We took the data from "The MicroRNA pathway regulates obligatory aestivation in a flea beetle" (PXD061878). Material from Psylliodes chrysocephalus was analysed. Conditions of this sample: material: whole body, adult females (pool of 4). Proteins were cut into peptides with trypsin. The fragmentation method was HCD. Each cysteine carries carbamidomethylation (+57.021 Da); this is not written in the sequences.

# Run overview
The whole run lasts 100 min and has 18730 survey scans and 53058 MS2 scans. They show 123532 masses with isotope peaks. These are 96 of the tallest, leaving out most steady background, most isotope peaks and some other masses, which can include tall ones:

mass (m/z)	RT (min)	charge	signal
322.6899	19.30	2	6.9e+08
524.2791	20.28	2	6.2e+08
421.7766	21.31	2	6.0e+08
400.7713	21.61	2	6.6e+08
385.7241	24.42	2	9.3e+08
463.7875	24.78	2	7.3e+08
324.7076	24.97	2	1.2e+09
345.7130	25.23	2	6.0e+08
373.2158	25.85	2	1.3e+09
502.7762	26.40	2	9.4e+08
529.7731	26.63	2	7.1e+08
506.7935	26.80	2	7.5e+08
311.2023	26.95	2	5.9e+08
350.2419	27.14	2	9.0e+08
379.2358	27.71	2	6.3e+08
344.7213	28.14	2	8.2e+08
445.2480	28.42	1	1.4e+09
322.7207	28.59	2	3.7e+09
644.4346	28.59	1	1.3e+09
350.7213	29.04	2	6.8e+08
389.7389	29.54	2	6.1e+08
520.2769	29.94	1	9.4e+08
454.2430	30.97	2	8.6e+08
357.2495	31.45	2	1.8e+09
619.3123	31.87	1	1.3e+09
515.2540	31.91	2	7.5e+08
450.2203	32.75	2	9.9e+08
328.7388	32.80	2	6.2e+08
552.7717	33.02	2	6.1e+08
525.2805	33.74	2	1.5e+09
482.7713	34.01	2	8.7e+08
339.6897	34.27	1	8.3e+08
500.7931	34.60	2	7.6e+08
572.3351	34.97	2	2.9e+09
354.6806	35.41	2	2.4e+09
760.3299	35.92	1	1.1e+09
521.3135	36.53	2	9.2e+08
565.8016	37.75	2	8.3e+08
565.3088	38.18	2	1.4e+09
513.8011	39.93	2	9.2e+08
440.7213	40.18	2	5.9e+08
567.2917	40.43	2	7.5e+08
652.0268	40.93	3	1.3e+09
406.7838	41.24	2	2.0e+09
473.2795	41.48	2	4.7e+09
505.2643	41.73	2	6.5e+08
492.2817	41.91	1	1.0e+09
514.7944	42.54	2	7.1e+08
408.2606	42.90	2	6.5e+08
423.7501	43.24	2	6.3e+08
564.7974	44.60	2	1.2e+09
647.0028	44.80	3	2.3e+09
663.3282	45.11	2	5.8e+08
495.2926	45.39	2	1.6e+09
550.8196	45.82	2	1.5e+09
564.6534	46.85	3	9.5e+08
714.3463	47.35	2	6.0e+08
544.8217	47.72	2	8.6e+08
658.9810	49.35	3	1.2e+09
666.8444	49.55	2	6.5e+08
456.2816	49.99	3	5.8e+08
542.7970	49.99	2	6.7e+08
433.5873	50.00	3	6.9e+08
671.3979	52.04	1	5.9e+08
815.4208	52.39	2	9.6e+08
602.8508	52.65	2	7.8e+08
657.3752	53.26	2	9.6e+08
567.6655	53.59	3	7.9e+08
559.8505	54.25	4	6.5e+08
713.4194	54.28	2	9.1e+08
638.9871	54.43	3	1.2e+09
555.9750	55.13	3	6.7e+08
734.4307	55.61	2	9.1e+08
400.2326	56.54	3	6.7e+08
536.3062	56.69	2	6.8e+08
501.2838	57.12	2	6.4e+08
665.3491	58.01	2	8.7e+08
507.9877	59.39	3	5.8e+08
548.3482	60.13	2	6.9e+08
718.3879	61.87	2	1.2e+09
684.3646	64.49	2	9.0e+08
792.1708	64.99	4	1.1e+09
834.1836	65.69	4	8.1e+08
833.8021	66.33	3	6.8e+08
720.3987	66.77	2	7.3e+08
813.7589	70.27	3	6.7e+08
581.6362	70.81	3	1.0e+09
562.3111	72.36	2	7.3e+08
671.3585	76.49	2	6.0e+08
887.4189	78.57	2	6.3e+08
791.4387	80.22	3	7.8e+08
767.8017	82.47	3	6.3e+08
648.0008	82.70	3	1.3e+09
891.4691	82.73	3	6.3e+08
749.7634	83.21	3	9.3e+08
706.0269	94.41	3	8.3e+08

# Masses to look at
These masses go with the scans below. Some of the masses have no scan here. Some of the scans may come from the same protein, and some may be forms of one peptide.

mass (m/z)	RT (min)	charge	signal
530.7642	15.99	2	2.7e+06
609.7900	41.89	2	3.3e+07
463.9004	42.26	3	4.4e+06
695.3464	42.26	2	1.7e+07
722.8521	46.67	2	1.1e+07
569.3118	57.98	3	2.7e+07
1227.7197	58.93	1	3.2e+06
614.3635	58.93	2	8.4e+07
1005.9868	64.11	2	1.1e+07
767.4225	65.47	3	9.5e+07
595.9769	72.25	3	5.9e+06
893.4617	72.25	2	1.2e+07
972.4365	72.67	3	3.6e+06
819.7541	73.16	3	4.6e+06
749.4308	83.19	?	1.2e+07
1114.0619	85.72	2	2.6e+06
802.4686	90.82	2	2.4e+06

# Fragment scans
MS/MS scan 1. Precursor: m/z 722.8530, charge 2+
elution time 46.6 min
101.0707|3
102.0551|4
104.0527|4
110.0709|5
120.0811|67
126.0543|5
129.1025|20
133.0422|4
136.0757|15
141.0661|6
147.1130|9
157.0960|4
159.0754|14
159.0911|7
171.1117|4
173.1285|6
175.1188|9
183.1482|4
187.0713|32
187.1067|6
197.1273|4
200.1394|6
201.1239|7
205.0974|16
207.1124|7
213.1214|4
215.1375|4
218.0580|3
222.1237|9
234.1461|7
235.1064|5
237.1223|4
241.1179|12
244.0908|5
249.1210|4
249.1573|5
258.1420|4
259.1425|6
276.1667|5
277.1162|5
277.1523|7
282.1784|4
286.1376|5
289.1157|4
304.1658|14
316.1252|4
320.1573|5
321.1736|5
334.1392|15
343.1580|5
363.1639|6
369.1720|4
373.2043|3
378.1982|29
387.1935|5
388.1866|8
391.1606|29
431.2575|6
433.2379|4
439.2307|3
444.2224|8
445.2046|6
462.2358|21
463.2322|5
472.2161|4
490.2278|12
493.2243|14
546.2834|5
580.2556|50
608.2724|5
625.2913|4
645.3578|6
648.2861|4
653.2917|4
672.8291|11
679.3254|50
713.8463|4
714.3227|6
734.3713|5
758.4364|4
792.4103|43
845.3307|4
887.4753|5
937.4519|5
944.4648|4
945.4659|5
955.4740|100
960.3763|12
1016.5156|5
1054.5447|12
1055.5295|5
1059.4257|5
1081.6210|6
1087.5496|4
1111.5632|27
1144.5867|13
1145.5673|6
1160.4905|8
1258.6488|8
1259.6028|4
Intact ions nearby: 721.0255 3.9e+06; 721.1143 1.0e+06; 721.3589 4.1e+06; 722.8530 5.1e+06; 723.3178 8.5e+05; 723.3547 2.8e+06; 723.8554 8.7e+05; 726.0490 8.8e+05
Peak labels: 147.1130: y1+ +K, 234.1461: y2+ +S, 321.1736: y3+ +S, 378.1982: y4+ +G, 493.2243: y5+ +D, 580.2556: y6+ +S, 679.3254: y7+ +V, 792.4103: y8+ +L, 955.4740: y9+ +Y, 1054.5447: y10+ +V, 1111.5632: y11+ +G, 187.0713: b2+ +GE, 334.1392: b3+ +F, 391.1606: b4+ +G, 490.2278: b5+ +V, 653.2917: b6+ +Y, 129.1025: y1-H2O+, 316.1252: b3-H2O+, 472.2161: b5-H2O+, 159.0754: a2+, 363.1639: a4+, 462.2358: a5+, 713.8463: precursor-H2O++, 157.0960: int(GV), 187.1067: int(VS), 205.0974: int(FG), 249.1210: int(EF-CO), 249.1573: int(YL-CO), 277.1162: int(EF), 277.1523: int(YL), 304.1658: int(FGV), 102.0551: Imm-E, 120.0811: Imm-F, 136.0757: Imm-Y
Best candidate: GEFGVYLVSDGSSK
Assignment confidence: confident, 99%

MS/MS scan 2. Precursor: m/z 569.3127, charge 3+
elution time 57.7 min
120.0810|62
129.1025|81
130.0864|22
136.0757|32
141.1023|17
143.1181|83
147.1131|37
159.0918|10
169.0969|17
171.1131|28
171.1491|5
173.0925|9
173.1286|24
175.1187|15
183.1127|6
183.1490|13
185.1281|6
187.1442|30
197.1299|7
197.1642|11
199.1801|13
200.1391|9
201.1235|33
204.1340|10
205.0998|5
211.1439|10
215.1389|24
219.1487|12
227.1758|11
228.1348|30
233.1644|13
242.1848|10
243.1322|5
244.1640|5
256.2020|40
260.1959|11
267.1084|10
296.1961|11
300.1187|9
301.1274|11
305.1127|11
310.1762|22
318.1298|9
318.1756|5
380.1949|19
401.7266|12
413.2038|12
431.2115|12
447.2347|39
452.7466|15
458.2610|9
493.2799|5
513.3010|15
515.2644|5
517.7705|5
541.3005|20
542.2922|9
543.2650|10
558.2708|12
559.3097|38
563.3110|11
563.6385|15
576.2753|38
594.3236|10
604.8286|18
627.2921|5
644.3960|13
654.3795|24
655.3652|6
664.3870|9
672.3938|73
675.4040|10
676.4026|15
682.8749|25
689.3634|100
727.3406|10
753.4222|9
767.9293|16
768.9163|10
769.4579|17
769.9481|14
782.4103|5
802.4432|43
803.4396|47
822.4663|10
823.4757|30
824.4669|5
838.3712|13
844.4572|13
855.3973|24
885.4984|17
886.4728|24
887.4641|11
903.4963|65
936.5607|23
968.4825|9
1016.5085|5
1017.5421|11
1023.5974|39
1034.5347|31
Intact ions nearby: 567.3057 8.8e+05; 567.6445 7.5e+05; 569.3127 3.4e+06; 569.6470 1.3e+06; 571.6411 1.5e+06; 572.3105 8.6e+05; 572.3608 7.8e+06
Peak labels: 147.1131: y1+ +K, 310.1762: y2+ +Y, 447.2347: y3+ +H, 576.2753: y4+ +E, 689.3634: y5+ +L, 802.4432: y6+ +I, 401.7266: y6++, 903.4963: y7+ +T, 1034.5347: y8+ +M, 517.7705: y8++, 242.1848: b2+ +KL, 458.2610: b4+ +SE, 559.3097: b5+ +T, 672.3938: b6+ +I, 803.4396: b7+ +M, 452.7466: b8++ +T, 129.1025: y1-H2O+, 130.0864: y1-NH3+, 558.2708: y4-H2O+, 541.3005: b5-H2O+, 654.3795: b6-H2O+, 655.3652: b6-NH3+, 886.4728: b8-H2O+, 644.3960: a6+, 563.3110: precursor-H2O+++, 563.6385: precursor-NH3+++, 173.1286: int(LS-CO), 183.1127: int(LS-H2O), 187.1442: int(TI-CO), 197.1299: int(TI-H2O), 199.1801: int(IL-CO), 201.1235: int(LS), 215.1389: int(TI), 227.1758: int(IL), 243.1322: int(LE), 267.1084: int(EH), 300.1187: int(SET-H2O), 301.1274: int(HY), 318.1298: int(SET), 380.1949: int(LEH), 431.2115: int(LSET), 493.2799: int(ILEH), 136.0757: Imm-Y
Best candidate: KLSETIMTILEHYK
Assignment confidence: confident, 99%

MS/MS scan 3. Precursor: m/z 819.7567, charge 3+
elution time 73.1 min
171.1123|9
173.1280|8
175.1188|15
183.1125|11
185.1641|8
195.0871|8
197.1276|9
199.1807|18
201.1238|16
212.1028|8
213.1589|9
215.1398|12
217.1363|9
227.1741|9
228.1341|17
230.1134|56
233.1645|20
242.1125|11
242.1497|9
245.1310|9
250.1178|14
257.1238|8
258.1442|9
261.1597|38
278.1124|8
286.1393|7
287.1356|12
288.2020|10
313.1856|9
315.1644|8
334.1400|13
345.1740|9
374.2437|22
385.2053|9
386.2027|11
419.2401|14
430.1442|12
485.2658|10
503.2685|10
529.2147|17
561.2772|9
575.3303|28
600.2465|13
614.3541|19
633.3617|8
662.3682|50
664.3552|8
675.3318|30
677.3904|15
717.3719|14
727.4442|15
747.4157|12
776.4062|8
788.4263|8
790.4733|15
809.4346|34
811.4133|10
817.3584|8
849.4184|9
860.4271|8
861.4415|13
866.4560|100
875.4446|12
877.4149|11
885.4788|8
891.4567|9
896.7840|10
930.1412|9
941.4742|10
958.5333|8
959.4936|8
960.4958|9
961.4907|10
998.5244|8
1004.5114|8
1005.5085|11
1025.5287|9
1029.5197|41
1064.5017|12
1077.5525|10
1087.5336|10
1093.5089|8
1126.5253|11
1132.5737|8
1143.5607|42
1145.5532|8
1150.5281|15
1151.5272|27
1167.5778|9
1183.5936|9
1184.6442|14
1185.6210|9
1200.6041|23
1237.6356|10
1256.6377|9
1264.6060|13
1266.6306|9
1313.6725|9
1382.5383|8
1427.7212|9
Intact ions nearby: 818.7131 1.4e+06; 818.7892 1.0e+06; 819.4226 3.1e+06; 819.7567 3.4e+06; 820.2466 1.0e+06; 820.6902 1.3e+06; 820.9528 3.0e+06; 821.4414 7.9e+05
Peak labels: 175.1188: y1+ +R, 288.2020: y2+ +L, 419.2401: y3+ +M, 575.3303: y5+ +GV, 662.3682: y6+ +S, 809.4346: y7+ +F, 866.4560: y8+ +G, 1029.5197: y9+ +Y, 1143.5607: y10+ +N, 1256.6377: y11+ +L, 664.3552: y12++ +A, 345.1740: b3+ +TKD, 258.1442: b5++ +IG, 614.3541: b6+ +V, 727.4442: b7+ +I, 1200.6041: b12+, 1313.6725: b13+ +L, 1427.7212: b14+ +N, 941.4742: b18++, 849.4184: y8-NH3+, 1126.5253: y10-NH3+, 1183.5936: b12-NH3+, 1132.5737: b22-H2O++, 286.1393: int(DIG), 385.2053: int(DIGV)
Best candidate: TKDIGVISAEDALNYGFSGVMLR isolated at M+1
Assignment confidence: confident, 99%

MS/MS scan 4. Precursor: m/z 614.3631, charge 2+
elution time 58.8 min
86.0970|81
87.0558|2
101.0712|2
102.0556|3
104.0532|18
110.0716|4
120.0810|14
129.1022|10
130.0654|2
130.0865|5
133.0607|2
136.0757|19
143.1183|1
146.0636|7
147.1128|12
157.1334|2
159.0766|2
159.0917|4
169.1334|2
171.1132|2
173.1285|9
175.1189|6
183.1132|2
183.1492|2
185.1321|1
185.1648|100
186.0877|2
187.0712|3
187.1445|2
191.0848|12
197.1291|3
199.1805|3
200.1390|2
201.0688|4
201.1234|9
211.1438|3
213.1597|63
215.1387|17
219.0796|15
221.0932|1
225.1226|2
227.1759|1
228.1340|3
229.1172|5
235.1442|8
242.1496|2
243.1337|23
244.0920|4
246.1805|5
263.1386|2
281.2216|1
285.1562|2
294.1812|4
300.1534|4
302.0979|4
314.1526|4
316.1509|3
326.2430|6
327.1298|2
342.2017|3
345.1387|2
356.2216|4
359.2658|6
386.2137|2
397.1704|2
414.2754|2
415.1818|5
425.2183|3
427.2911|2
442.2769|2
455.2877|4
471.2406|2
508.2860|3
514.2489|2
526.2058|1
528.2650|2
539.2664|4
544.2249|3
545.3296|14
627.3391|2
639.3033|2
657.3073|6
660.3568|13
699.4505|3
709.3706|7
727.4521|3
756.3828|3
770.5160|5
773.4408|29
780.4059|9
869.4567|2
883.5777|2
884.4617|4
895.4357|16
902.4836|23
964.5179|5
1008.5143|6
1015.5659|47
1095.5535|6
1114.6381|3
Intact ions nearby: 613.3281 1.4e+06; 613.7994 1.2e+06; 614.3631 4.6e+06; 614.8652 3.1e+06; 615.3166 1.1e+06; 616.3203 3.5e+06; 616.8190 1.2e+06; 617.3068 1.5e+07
Peak labels: 147.1128: y1+ +K, 246.1805: y2+ +V, 359.2658: y3+ +L, 545.3296: y5+ +GE, 660.3568: y6+ +D, 773.4408: y7+ +L, 902.4836: y8+ +E, 1015.5659: y9+ +L, 508.2860: y9++, 1114.6381: y10+ +V, 213.1597: b2+ +LV, 326.2430: b3+ +L, 455.2877: b4+ +E, 869.4567: b8+, 129.1022: y1-H2O+, 130.0865: y1-NH3+, 185.1648: a2+, 427.2911: a4+, 159.0766: int(GE-CO), 187.0712: int(GE), 201.1234: int(LD-CO), 215.1387: int(LE-CO), 225.1226: int(LE-H2O), 229.1172: int(LD), 243.1337: int(LE), 300.1534: int(GEL), 302.0979: int(DGE), 342.2017: int(VLE), 415.1818: int(ELDG), 86.0970: Imm-L/I, 102.0556: Imm-E
Best candidate: LVLELDGELVK
Assignment confidence: confident, 99%

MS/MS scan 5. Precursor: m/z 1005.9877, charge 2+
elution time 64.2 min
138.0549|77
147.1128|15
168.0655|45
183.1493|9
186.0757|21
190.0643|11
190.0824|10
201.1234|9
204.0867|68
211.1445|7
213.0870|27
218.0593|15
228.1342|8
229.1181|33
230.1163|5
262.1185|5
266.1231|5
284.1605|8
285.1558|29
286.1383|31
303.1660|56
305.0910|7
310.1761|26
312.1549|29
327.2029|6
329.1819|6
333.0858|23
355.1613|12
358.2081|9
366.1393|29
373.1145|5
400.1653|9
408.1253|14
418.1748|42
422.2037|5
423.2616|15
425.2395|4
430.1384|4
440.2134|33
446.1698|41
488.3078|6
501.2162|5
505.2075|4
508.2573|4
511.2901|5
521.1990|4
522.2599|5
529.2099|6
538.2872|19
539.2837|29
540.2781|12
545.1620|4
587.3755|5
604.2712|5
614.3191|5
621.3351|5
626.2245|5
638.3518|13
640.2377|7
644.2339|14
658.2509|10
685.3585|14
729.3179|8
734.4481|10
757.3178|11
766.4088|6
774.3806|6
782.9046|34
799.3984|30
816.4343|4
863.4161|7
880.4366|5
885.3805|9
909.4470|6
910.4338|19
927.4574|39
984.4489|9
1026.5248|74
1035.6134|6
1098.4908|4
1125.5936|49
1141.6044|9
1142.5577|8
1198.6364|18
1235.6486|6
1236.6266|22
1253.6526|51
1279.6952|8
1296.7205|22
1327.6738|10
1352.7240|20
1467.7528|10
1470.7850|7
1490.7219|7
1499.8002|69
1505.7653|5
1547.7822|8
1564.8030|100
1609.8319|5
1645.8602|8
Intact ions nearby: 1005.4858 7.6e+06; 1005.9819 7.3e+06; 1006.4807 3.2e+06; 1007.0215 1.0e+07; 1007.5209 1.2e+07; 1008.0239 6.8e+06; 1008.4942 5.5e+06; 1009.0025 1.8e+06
Peak labels: 147.1128: y1+ +K, 310.1761: y2+ +Y, 423.2616: y3+ +L, 538.2872: y4+ +D, 685.3585: y5+ +F, 799.3984: y6+ +N, 927.4574: y7+ +Q, 1026.5248: y8+ +V, 1125.5936: y9+ +V, 1253.6526: y10+ +Q, 1352.7240: y11+ +V, 1467.7528: y12+ +D, 1564.8030: y13+ +P, 782.9046: y13++, 229.1181: b2+ +ID, 286.1383: b3+ +G, 446.1698: b4+ +C, 658.2509: b6+ +PD, 757.3178: b7+ +V, 885.3805: b8+ +Q, 984.4489: b9+ +V, 909.4470: y7-H2O+, 910.4338: y7-NH3+, 1235.6486: y10-H2O+, 1236.6266: y10-NH3+, 1547.7822: y13-NH3+, 640.2377: b6-H2O+, 201.1234: a2+, 418.1748: a4+, 190.0643: int(GC-CO), 213.0870: int(PD), 218.0593: int(GC), 228.1342: int(VQ), 262.1185: int(NF), 312.1549: int(PDV), 327.2029: int(VQV), 333.0858: int(DGC), 373.1145: int(CPD), 430.1384: int(DGCP), 440.2134: int(PDVQ), 505.2075: int(QNFD), 539.2837: int(PDVQV), 638.3518: int(PDVQVV)
Best candidate: IDGCPDVQVVQNFDLYK isolated at M+1
Assignment confidence: confident, 99%

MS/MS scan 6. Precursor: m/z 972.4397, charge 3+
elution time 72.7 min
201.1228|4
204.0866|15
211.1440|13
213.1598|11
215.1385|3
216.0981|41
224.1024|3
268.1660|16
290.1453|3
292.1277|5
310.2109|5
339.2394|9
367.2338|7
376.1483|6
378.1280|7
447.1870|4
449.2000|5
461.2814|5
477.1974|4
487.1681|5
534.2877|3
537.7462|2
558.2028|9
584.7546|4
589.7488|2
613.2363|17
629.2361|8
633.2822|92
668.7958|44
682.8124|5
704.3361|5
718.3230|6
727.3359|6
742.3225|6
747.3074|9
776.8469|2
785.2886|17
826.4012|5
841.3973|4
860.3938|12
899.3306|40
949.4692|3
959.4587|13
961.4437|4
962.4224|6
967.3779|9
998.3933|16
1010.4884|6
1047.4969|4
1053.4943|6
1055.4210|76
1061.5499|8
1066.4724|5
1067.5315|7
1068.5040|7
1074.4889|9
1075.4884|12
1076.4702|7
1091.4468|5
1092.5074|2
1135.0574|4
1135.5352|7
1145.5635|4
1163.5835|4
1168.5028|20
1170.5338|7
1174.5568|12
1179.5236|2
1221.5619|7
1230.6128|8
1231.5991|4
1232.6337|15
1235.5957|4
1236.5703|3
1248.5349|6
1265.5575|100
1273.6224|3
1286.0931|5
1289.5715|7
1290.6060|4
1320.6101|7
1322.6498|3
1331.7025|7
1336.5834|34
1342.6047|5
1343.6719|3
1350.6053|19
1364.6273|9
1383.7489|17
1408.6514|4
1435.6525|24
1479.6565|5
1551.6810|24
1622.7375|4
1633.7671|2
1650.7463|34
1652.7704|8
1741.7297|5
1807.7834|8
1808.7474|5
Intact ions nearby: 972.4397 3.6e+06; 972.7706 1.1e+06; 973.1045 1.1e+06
Peak labels: 290.1453: y2+ +DR, 613.2363: y4+ +CY, 785.2886: y6+ +GD, 899.3306: y7+ +N, 998.3933: y8+ +V, 1055.4210: y9+ +G, 1168.5028: y10+ +I, 584.7546: y10++, 1265.5575: y11+ +P, 633.2822: y11++, 1364.6273: y12+ +V, 682.8124: y12++, 1479.6565: y13+ +D, 1741.7297: y15+ +DF, 1350.6053: y23++, 216.0981: b2+ +SQ, 1075.4884: b9+, 1174.5568: b10+ +V, 1289.5715: b11+ +D, 1551.6810: b13+ +FD, 1650.7463: b14+ +V, 959.4587: b17++ +PIG, 1248.5349: y11-NH3+, 1622.7375: a14+, 211.1440: int(PI), 213.1598: int(LV), 268.1660: int(PIG), 310.2109: int(VPI), 367.2338: int(VPIG), 376.1483: int(PYD), 378.1280: int(DFD), 447.1870: int(PYDA), 477.1974: int(VDFD), 747.3074: int(PYDAYH)
Best candidate: SQPYDAYHLVDFDVPIGVNGDCYDR
Assignment confidence: confident, 99%

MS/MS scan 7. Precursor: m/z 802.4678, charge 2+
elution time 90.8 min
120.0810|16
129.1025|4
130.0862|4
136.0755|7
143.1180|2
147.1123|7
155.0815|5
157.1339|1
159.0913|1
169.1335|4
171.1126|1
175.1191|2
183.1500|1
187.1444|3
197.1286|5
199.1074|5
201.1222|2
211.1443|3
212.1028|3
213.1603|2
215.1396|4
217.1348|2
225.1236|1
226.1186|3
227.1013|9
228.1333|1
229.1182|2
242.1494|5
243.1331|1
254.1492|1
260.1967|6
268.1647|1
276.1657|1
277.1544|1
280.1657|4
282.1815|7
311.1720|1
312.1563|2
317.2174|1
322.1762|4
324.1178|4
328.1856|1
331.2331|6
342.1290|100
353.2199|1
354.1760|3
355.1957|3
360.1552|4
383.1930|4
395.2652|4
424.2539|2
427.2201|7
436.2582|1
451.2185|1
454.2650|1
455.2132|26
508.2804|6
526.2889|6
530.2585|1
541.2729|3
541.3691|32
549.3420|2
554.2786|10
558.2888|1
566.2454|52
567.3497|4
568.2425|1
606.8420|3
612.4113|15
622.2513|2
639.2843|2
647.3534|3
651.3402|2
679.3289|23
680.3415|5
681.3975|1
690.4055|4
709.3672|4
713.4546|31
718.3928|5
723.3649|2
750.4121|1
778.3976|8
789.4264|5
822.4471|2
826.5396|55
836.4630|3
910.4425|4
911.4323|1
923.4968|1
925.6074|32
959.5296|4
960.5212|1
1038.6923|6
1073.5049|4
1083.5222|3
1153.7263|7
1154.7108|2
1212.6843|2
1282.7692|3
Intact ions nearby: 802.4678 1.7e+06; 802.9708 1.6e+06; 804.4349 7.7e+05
Peak labels: 147.1123: y1+ +K, 260.1967: y2+ +L, 331.2331: y3+ +A, 541.3691: y5+ +PL, 612.4113: y6+ +A, 713.4546: y7+ +T, 826.5396: y8+ +I, 925.6074: y9+ +V, 1038.6923: y10+ +L, 1153.7263: y11+ +D, 1282.7692: y12+ +E, 690.4055: y13++ +P, 225.1236: b2+ +[-17.0265]-QL, 322.1762: b3+ +P, 451.2185: b4+ +E, 566.2454: b5+ +D, 679.3289: b6+ +L, 778.3976: b7+ +V, 129.1025: y1-H2O+, 130.0862: y1-NH3+, 197.1286: a2+, 183.1500: int(LP-CO), 187.1444: int(IT-CO), 199.1074: int(PE-CO), 201.1222: int(DL-CO), 211.1443: int(LP), 213.1603: int(LV), 215.1396: int(IT), 227.1013: int(PE), 229.1182: int(DL), 282.1815: int(APL), 324.1178: int(PED-H2O), 328.1856: int(DLV), 342.1290: int(PED), 353.2199: int(APLA), 395.2652: int(PLAL), 455.2132: int(LPED), 554.2786: int(PEDLV)
Best candidate: [-17.0265]-QLPEDLVITAPLALK
Assignment confidence: confident, 99%

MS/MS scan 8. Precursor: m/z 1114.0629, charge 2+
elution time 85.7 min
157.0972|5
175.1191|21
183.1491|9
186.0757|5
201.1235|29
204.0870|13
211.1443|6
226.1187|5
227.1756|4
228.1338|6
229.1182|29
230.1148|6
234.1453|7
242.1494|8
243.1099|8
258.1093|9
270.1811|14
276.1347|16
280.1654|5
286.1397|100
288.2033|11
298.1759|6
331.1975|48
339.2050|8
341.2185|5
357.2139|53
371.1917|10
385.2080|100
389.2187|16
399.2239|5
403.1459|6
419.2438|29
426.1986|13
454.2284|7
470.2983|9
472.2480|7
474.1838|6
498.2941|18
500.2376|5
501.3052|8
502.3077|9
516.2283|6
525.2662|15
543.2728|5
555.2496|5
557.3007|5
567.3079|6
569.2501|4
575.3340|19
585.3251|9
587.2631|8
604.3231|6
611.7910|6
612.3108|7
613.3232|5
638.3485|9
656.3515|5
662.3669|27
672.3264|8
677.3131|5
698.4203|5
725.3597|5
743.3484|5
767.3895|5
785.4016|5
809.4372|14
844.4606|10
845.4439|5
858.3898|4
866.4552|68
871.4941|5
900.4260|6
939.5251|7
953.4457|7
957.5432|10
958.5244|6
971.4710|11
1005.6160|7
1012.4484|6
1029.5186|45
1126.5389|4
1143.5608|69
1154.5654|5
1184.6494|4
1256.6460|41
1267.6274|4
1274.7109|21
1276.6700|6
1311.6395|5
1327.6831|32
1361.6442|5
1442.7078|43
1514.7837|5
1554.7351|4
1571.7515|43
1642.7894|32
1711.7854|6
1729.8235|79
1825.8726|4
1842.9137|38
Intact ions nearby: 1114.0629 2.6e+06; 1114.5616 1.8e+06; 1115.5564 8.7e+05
Peak labels: 175.1191: y1+ +R, 288.2033: y2+ +L, 419.2438: y3+ +M, 575.3340: y5+ +GV, 662.3669: y6+ +S, 809.4372: y7+ +F, 866.4552: y8+ +G, 1029.5186: y9+ +Y, 1143.5608: y10+ +N, 1256.6460: y11+ +L, 1327.6831: y12+ +A, 1442.7078: y13+ +D, 1571.7515: y14+ +E, 1642.7894: y15+ +A, 1729.8235: y16+ +S, 1842.9137: y17+ +I, 229.1182: b2+ +DI, 286.1397: b3+ +G, 385.2080: b4+ +V, 498.2941: b5+ +I, 585.3251: b6+ +S, 785.4016: b8+ +AE, 900.4260: b9+ +D, 971.4710: b10+ +A, 1126.5389: y10-NH3+, 1554.7351: y14-NH3+, 1825.8726: y17-NH3+, 567.3079: b6-H2O+, 638.3485: b7-H2O+, 767.3895: b8-H2O+, 201.1235: a2+, 357.2139: a4+, 470.2983: a5+, 157.0972: int(GV), 228.1338: int(LN), 270.1811: int(IGV), 403.1459: int(SAED)
Best candidate: DIGVISAEDALNYGFSGVMLR
Assignment confidence: confident, 99%

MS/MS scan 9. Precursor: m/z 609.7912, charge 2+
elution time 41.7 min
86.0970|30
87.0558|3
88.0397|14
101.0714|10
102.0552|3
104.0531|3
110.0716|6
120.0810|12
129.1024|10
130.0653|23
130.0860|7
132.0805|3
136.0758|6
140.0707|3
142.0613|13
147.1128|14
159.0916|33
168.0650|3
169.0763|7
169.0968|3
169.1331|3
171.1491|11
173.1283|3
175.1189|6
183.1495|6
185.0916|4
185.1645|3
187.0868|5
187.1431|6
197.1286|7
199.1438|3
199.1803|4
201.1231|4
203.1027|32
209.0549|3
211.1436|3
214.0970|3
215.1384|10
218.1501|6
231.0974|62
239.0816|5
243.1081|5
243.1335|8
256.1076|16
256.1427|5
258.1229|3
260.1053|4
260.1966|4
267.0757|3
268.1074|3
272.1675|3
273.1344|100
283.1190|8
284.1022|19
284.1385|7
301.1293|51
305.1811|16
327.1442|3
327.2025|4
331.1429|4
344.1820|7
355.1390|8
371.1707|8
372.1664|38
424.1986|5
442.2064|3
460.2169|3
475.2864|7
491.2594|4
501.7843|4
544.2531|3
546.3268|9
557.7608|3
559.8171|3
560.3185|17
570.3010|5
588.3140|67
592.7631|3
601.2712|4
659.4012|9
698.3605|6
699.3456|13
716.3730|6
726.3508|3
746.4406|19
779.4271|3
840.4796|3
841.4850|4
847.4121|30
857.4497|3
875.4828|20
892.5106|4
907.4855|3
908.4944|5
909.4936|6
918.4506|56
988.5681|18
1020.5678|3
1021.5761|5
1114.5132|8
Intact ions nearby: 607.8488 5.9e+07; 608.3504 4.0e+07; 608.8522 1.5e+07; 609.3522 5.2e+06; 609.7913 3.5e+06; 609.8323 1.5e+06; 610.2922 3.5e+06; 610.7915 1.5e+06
Peak labels: 147.1128: y1+ +K, 218.1501: y2+ +A, 305.1811: y3+ +S, 491.2594: y4+ +W, 588.3140: y5+ +P, 716.3730: y6+ +Q, 847.4121: y7+ +M, 918.4506: y8+ +A, 301.1293: b2+ +NW, 372.1664: b3+ +A, 129.1024: y1-H2O+, 130.0860: y1-NH3+, 201.1231: y2-NH3+, 570.3010: y5-H2O+, 698.3605: y6-H2O+, 699.3456: y6-NH3+, 544.2531: y9-NH3++, 283.1190: b2-H2O+, 284.1022: b2-NH3+, 355.1390: b3-NH3+, 87.0558: a1+, 273.1344: a2+, 601.2712: precursor-NH3++, 256.1427: int(PW-CO), 258.1229: int(WA), 260.1053: int(MQ), 284.1385: int(PW), 331.1429: int(AMQ), 371.1707: int(PWS), 442.2064: int(PWSA), 101.0714: Imm-Q, 104.0531: Imm-M, 159.0916: Imm-W
Best candidate: NWAMQPWSAK
Assignment confidence: confident, 99%
Probable co-eluting peptide: TEIESLASQLK, 2+, precursor 609.83. Ions: 231.0974: b2+, 260.1966: y2+, 344.1820: b3+, 475.2864: y4+, 546.3268: y5+, 746.4406: y7+, 875.4828: y8+, 988.5681: y9+

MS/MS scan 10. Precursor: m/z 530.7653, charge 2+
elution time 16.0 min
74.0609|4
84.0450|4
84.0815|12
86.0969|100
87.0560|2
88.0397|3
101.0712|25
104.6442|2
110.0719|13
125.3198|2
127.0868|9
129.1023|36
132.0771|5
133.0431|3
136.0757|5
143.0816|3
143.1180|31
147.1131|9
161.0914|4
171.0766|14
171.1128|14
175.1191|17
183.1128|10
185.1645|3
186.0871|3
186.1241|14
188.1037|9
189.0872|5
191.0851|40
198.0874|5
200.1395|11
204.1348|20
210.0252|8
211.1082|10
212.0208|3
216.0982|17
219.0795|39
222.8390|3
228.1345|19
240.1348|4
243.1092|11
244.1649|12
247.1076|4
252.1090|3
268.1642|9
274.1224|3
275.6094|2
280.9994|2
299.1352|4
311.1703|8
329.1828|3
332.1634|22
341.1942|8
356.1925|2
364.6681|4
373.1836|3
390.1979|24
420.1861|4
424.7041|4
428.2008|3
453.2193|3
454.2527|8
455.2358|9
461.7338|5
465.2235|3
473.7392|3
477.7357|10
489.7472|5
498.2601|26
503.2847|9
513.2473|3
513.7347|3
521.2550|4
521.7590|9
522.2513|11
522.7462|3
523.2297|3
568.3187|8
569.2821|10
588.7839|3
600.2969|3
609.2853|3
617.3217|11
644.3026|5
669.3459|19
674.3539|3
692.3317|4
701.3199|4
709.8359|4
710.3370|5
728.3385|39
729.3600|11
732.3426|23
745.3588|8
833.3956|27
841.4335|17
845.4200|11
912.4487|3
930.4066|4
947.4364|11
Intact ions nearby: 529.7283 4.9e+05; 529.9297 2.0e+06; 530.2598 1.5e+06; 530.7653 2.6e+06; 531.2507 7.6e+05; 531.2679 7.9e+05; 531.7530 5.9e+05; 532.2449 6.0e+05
Peak labels: 147.1131: y1+ +K, 204.1348: y2+ +G, 390.1979: y4+ +GE, 503.2847: y5+ +L, 617.3217: y6+ +N, 833.3956: y8+ +SE, 947.4364: y9+ +N, 228.1345: b2+ +LN, 129.1023: y1-H2O+, 186.1241: y2-H2O+, 600.2969: y6-NH3+, 930.4066: y9-NH3+, 465.2235: y9-H2O++, 211.1082: b2-NH3+, 710.3370: b7-H2O+, 200.1395: a2+, 521.7590: precursor-H2O++, 522.2513: precursor-NH3++, 84.0450: Imm-E-H2O, 84.0815: Imm-K-NH3, 86.0969: Imm-L/I, 87.0560: Imm-N
Best candidate: LNSENLGEGK
Assignment confidence: fairly confident, 85%
Probable co-eluting peptide: M[+15.9949]AICINHGK, 2+, precursor 530.26. Ions: 219.0795: b2+, 332.1634: b3+, 341.1942: y3+, 455.2358: y4+, 568.3187: y5+, 841.4335: y7+

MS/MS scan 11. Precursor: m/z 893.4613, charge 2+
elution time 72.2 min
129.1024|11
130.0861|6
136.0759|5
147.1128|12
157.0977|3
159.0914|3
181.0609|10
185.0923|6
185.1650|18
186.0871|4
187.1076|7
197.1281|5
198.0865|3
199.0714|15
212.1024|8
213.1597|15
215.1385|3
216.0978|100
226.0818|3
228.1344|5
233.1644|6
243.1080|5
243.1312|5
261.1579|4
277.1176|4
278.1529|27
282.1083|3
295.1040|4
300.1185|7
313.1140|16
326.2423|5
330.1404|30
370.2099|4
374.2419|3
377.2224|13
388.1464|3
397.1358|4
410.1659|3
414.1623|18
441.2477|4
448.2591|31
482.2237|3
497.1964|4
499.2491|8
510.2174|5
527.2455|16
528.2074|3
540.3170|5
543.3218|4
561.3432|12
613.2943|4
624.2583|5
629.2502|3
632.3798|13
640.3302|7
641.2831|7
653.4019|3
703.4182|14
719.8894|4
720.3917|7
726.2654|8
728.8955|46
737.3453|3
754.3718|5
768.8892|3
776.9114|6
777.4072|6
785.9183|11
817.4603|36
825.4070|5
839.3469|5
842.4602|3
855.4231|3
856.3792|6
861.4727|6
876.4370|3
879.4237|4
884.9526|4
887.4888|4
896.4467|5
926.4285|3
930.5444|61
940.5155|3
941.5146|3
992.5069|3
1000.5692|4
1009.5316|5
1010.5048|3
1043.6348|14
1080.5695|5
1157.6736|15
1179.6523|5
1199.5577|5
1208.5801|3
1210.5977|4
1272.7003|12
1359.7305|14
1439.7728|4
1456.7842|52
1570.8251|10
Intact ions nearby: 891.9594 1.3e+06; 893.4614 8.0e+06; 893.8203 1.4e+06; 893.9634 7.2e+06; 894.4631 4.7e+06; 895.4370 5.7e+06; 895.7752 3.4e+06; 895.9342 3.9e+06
Peak labels: 147.1128: y1+ +K, 278.1529: y2+ +M, 377.2224: y3+ +V, 448.2591: y4+ +A, 561.3432: y5+ +I, 632.3798: y6+ +A, 703.4182: y7+ +A, 817.4603: y8+ +N, 930.5444: y9+ +I, 1043.6348: y10+ +I, 1157.6736: y11+ +N, 1272.7003: y12+ +D, 1359.7305: y13+ +S, 1456.7842: y14+ +P, 728.8955: y14++, 1570.8251: y15+ +N, 785.9183: y15++, 216.0978: b2+ +SQ, 330.1404: b3+ +N, 629.2502: b6+ +PSD, 856.3792: b8+ +NI, 129.1024: y1-H2O+, 130.0861: y1-NH3+, 719.8894: y14-H2O++, 776.9114: y15-H2O++, 777.4072: y15-NH3++, 198.0865: b2-H2O+, 199.0714: b2-NH3+, 313.1140: b3-NH3+, 410.1659: b4-NH3+, 497.1964: b5-NH3+, 726.2654: b7-NH3+, 839.3469: b8-NH3+, 884.9526: precursor-NH3++, 157.0977: int(PS-CO), 185.0923: int(PS), 186.0871: int(NA), 212.1024: int(NP), 228.1344: int(NI), 243.1080: int(QN), 282.1083: int(PSD-H2O), 300.1185: int(PSD), 370.2099: int(INAA), 414.1623: int(NPSD), 527.2455: int(PSDNI), 640.3302: int(PSDNII)
Best candidate: SQNPSDNIINAAIAVMK
Assignment confidence: confident, 99%

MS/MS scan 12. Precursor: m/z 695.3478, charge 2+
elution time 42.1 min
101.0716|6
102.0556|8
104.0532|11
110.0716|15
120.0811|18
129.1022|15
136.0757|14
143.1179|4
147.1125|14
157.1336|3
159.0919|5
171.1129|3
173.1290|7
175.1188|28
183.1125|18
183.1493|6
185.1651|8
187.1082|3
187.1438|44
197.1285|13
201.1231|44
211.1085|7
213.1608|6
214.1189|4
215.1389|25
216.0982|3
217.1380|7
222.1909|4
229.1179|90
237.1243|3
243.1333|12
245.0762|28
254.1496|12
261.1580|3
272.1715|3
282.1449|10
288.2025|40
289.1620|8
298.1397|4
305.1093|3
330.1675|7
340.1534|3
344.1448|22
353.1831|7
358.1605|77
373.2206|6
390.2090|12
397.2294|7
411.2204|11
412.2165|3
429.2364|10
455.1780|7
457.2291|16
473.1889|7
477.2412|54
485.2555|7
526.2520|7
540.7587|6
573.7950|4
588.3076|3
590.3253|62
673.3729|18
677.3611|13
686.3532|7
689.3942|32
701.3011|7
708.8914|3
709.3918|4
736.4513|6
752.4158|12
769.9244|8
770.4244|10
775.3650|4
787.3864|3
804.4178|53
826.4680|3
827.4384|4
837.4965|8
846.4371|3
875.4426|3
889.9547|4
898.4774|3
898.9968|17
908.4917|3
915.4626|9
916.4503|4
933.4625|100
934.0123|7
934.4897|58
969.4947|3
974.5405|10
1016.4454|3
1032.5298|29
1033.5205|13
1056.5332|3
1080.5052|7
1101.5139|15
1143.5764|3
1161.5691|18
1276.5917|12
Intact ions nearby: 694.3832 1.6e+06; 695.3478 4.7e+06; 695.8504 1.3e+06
Peak labels: 175.1188: y1+ +R, 289.1620: y2+ +N, 390.2090: y3+ +T, 477.2412: y4+ +S, 590.3253: y5+ +L, 689.3942: y6+ +V, 804.4178: y7+ +D, 933.4625: y8+ +E, 1032.5298: y9+ +V, 1161.5691: y10+ +E, 1276.5917: y11+ +D, 229.1179: b2+ +LD, 358.1605: b3+ +E, 457.2291: b4+ +V, 701.3011: b6+ +ED, 787.3864: y7-NH3+, 211.1085: b2-H2O+, 340.1534: b3-H2O+, 201.1231: a2+, 330.1675: a3+, 429.2364: a4+, 185.1651: int(VL-CO), 213.1608: int(VL), 216.0982: int(TN), 245.0762: int(DE), 344.1448: int(DEV), 473.1889: int(DEVE), 102.0556: Imm-E
Best candidate: LDEVEDVLSTNR
Assignment confidence: confident, 99%

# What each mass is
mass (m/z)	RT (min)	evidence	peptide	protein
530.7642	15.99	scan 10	LNSENLGEGK	Apolipoprotein D (A0A9P0CUD7)
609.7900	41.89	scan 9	NWAMQPWSAK	Complex I-49kD (A0A9P0CHT5)
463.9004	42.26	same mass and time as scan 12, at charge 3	LDEVEDVLSTNR	Complex I-49kD (A0A9P0CHT5)
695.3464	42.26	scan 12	LDEVEDVLSTNR	Complex I-49kD (A0A9P0CHT5)
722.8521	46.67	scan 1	GEFGVYLVSDGSSK	Complex I-49kD (A0A9P0CHT5)
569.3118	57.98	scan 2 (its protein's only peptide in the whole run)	KLSETIMTILEHYK	Uncharacterized protein (A0A9P0CNP4) (rests on one peptide)
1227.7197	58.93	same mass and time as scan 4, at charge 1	LVLELDGELVK	Complex I-49kD (A0A9P0CHT5)
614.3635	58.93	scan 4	LVLELDGELVK	Complex I-49kD (A0A9P0CHT5)
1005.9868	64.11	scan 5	IDGCPDVQVVQNFDLYK isolated at M+1	Apolipoprotein D (A0A9P0CUD7)
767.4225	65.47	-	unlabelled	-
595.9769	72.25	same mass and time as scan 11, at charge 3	SQNPSDNIINAAIAVMK	Apolipoprotein D (A0A9P0CUD7)
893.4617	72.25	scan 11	SQNPSDNIINAAIAVMK	Apolipoprotein D (A0A9P0CUD7)
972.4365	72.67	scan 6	SQPYDAYHLVDFDVPIGVNGDCYDR	Complex I-49kD (A0A9P0CHT5)
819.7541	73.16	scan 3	TKDIGVISAEDALNYGFSGVMLR isolated at M+1	Complex I-49kD (A0A9P0CHT5)
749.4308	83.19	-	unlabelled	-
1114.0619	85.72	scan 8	DIGVISAEDALNYGFSGVMLR	Complex I-49kD (A0A9P0CHT5)
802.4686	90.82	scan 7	[-17.0265]-QLPEDLVITAPLALK	Tudor domain-containing protein (A0A9P0CR83)

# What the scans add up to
- Scans 1, 3, 4, 6, 8, 9 and 12: 7 peptides of Complex I-49kD (PSYICH_LOCUS192, A0A9P0CHT5). These scans cover residues 62-71, 99-109, 257-268, 274-296, 307-331 and 407-420 of its 465 residues.
- Scans 5, 10 and 11: 3 peptides of Apolipoprotein D (PSYICH_LOCUS7072, A0A9P0CUD7). These scans cover residues 23-39, 96-105 and 153-169 of its 187 residues.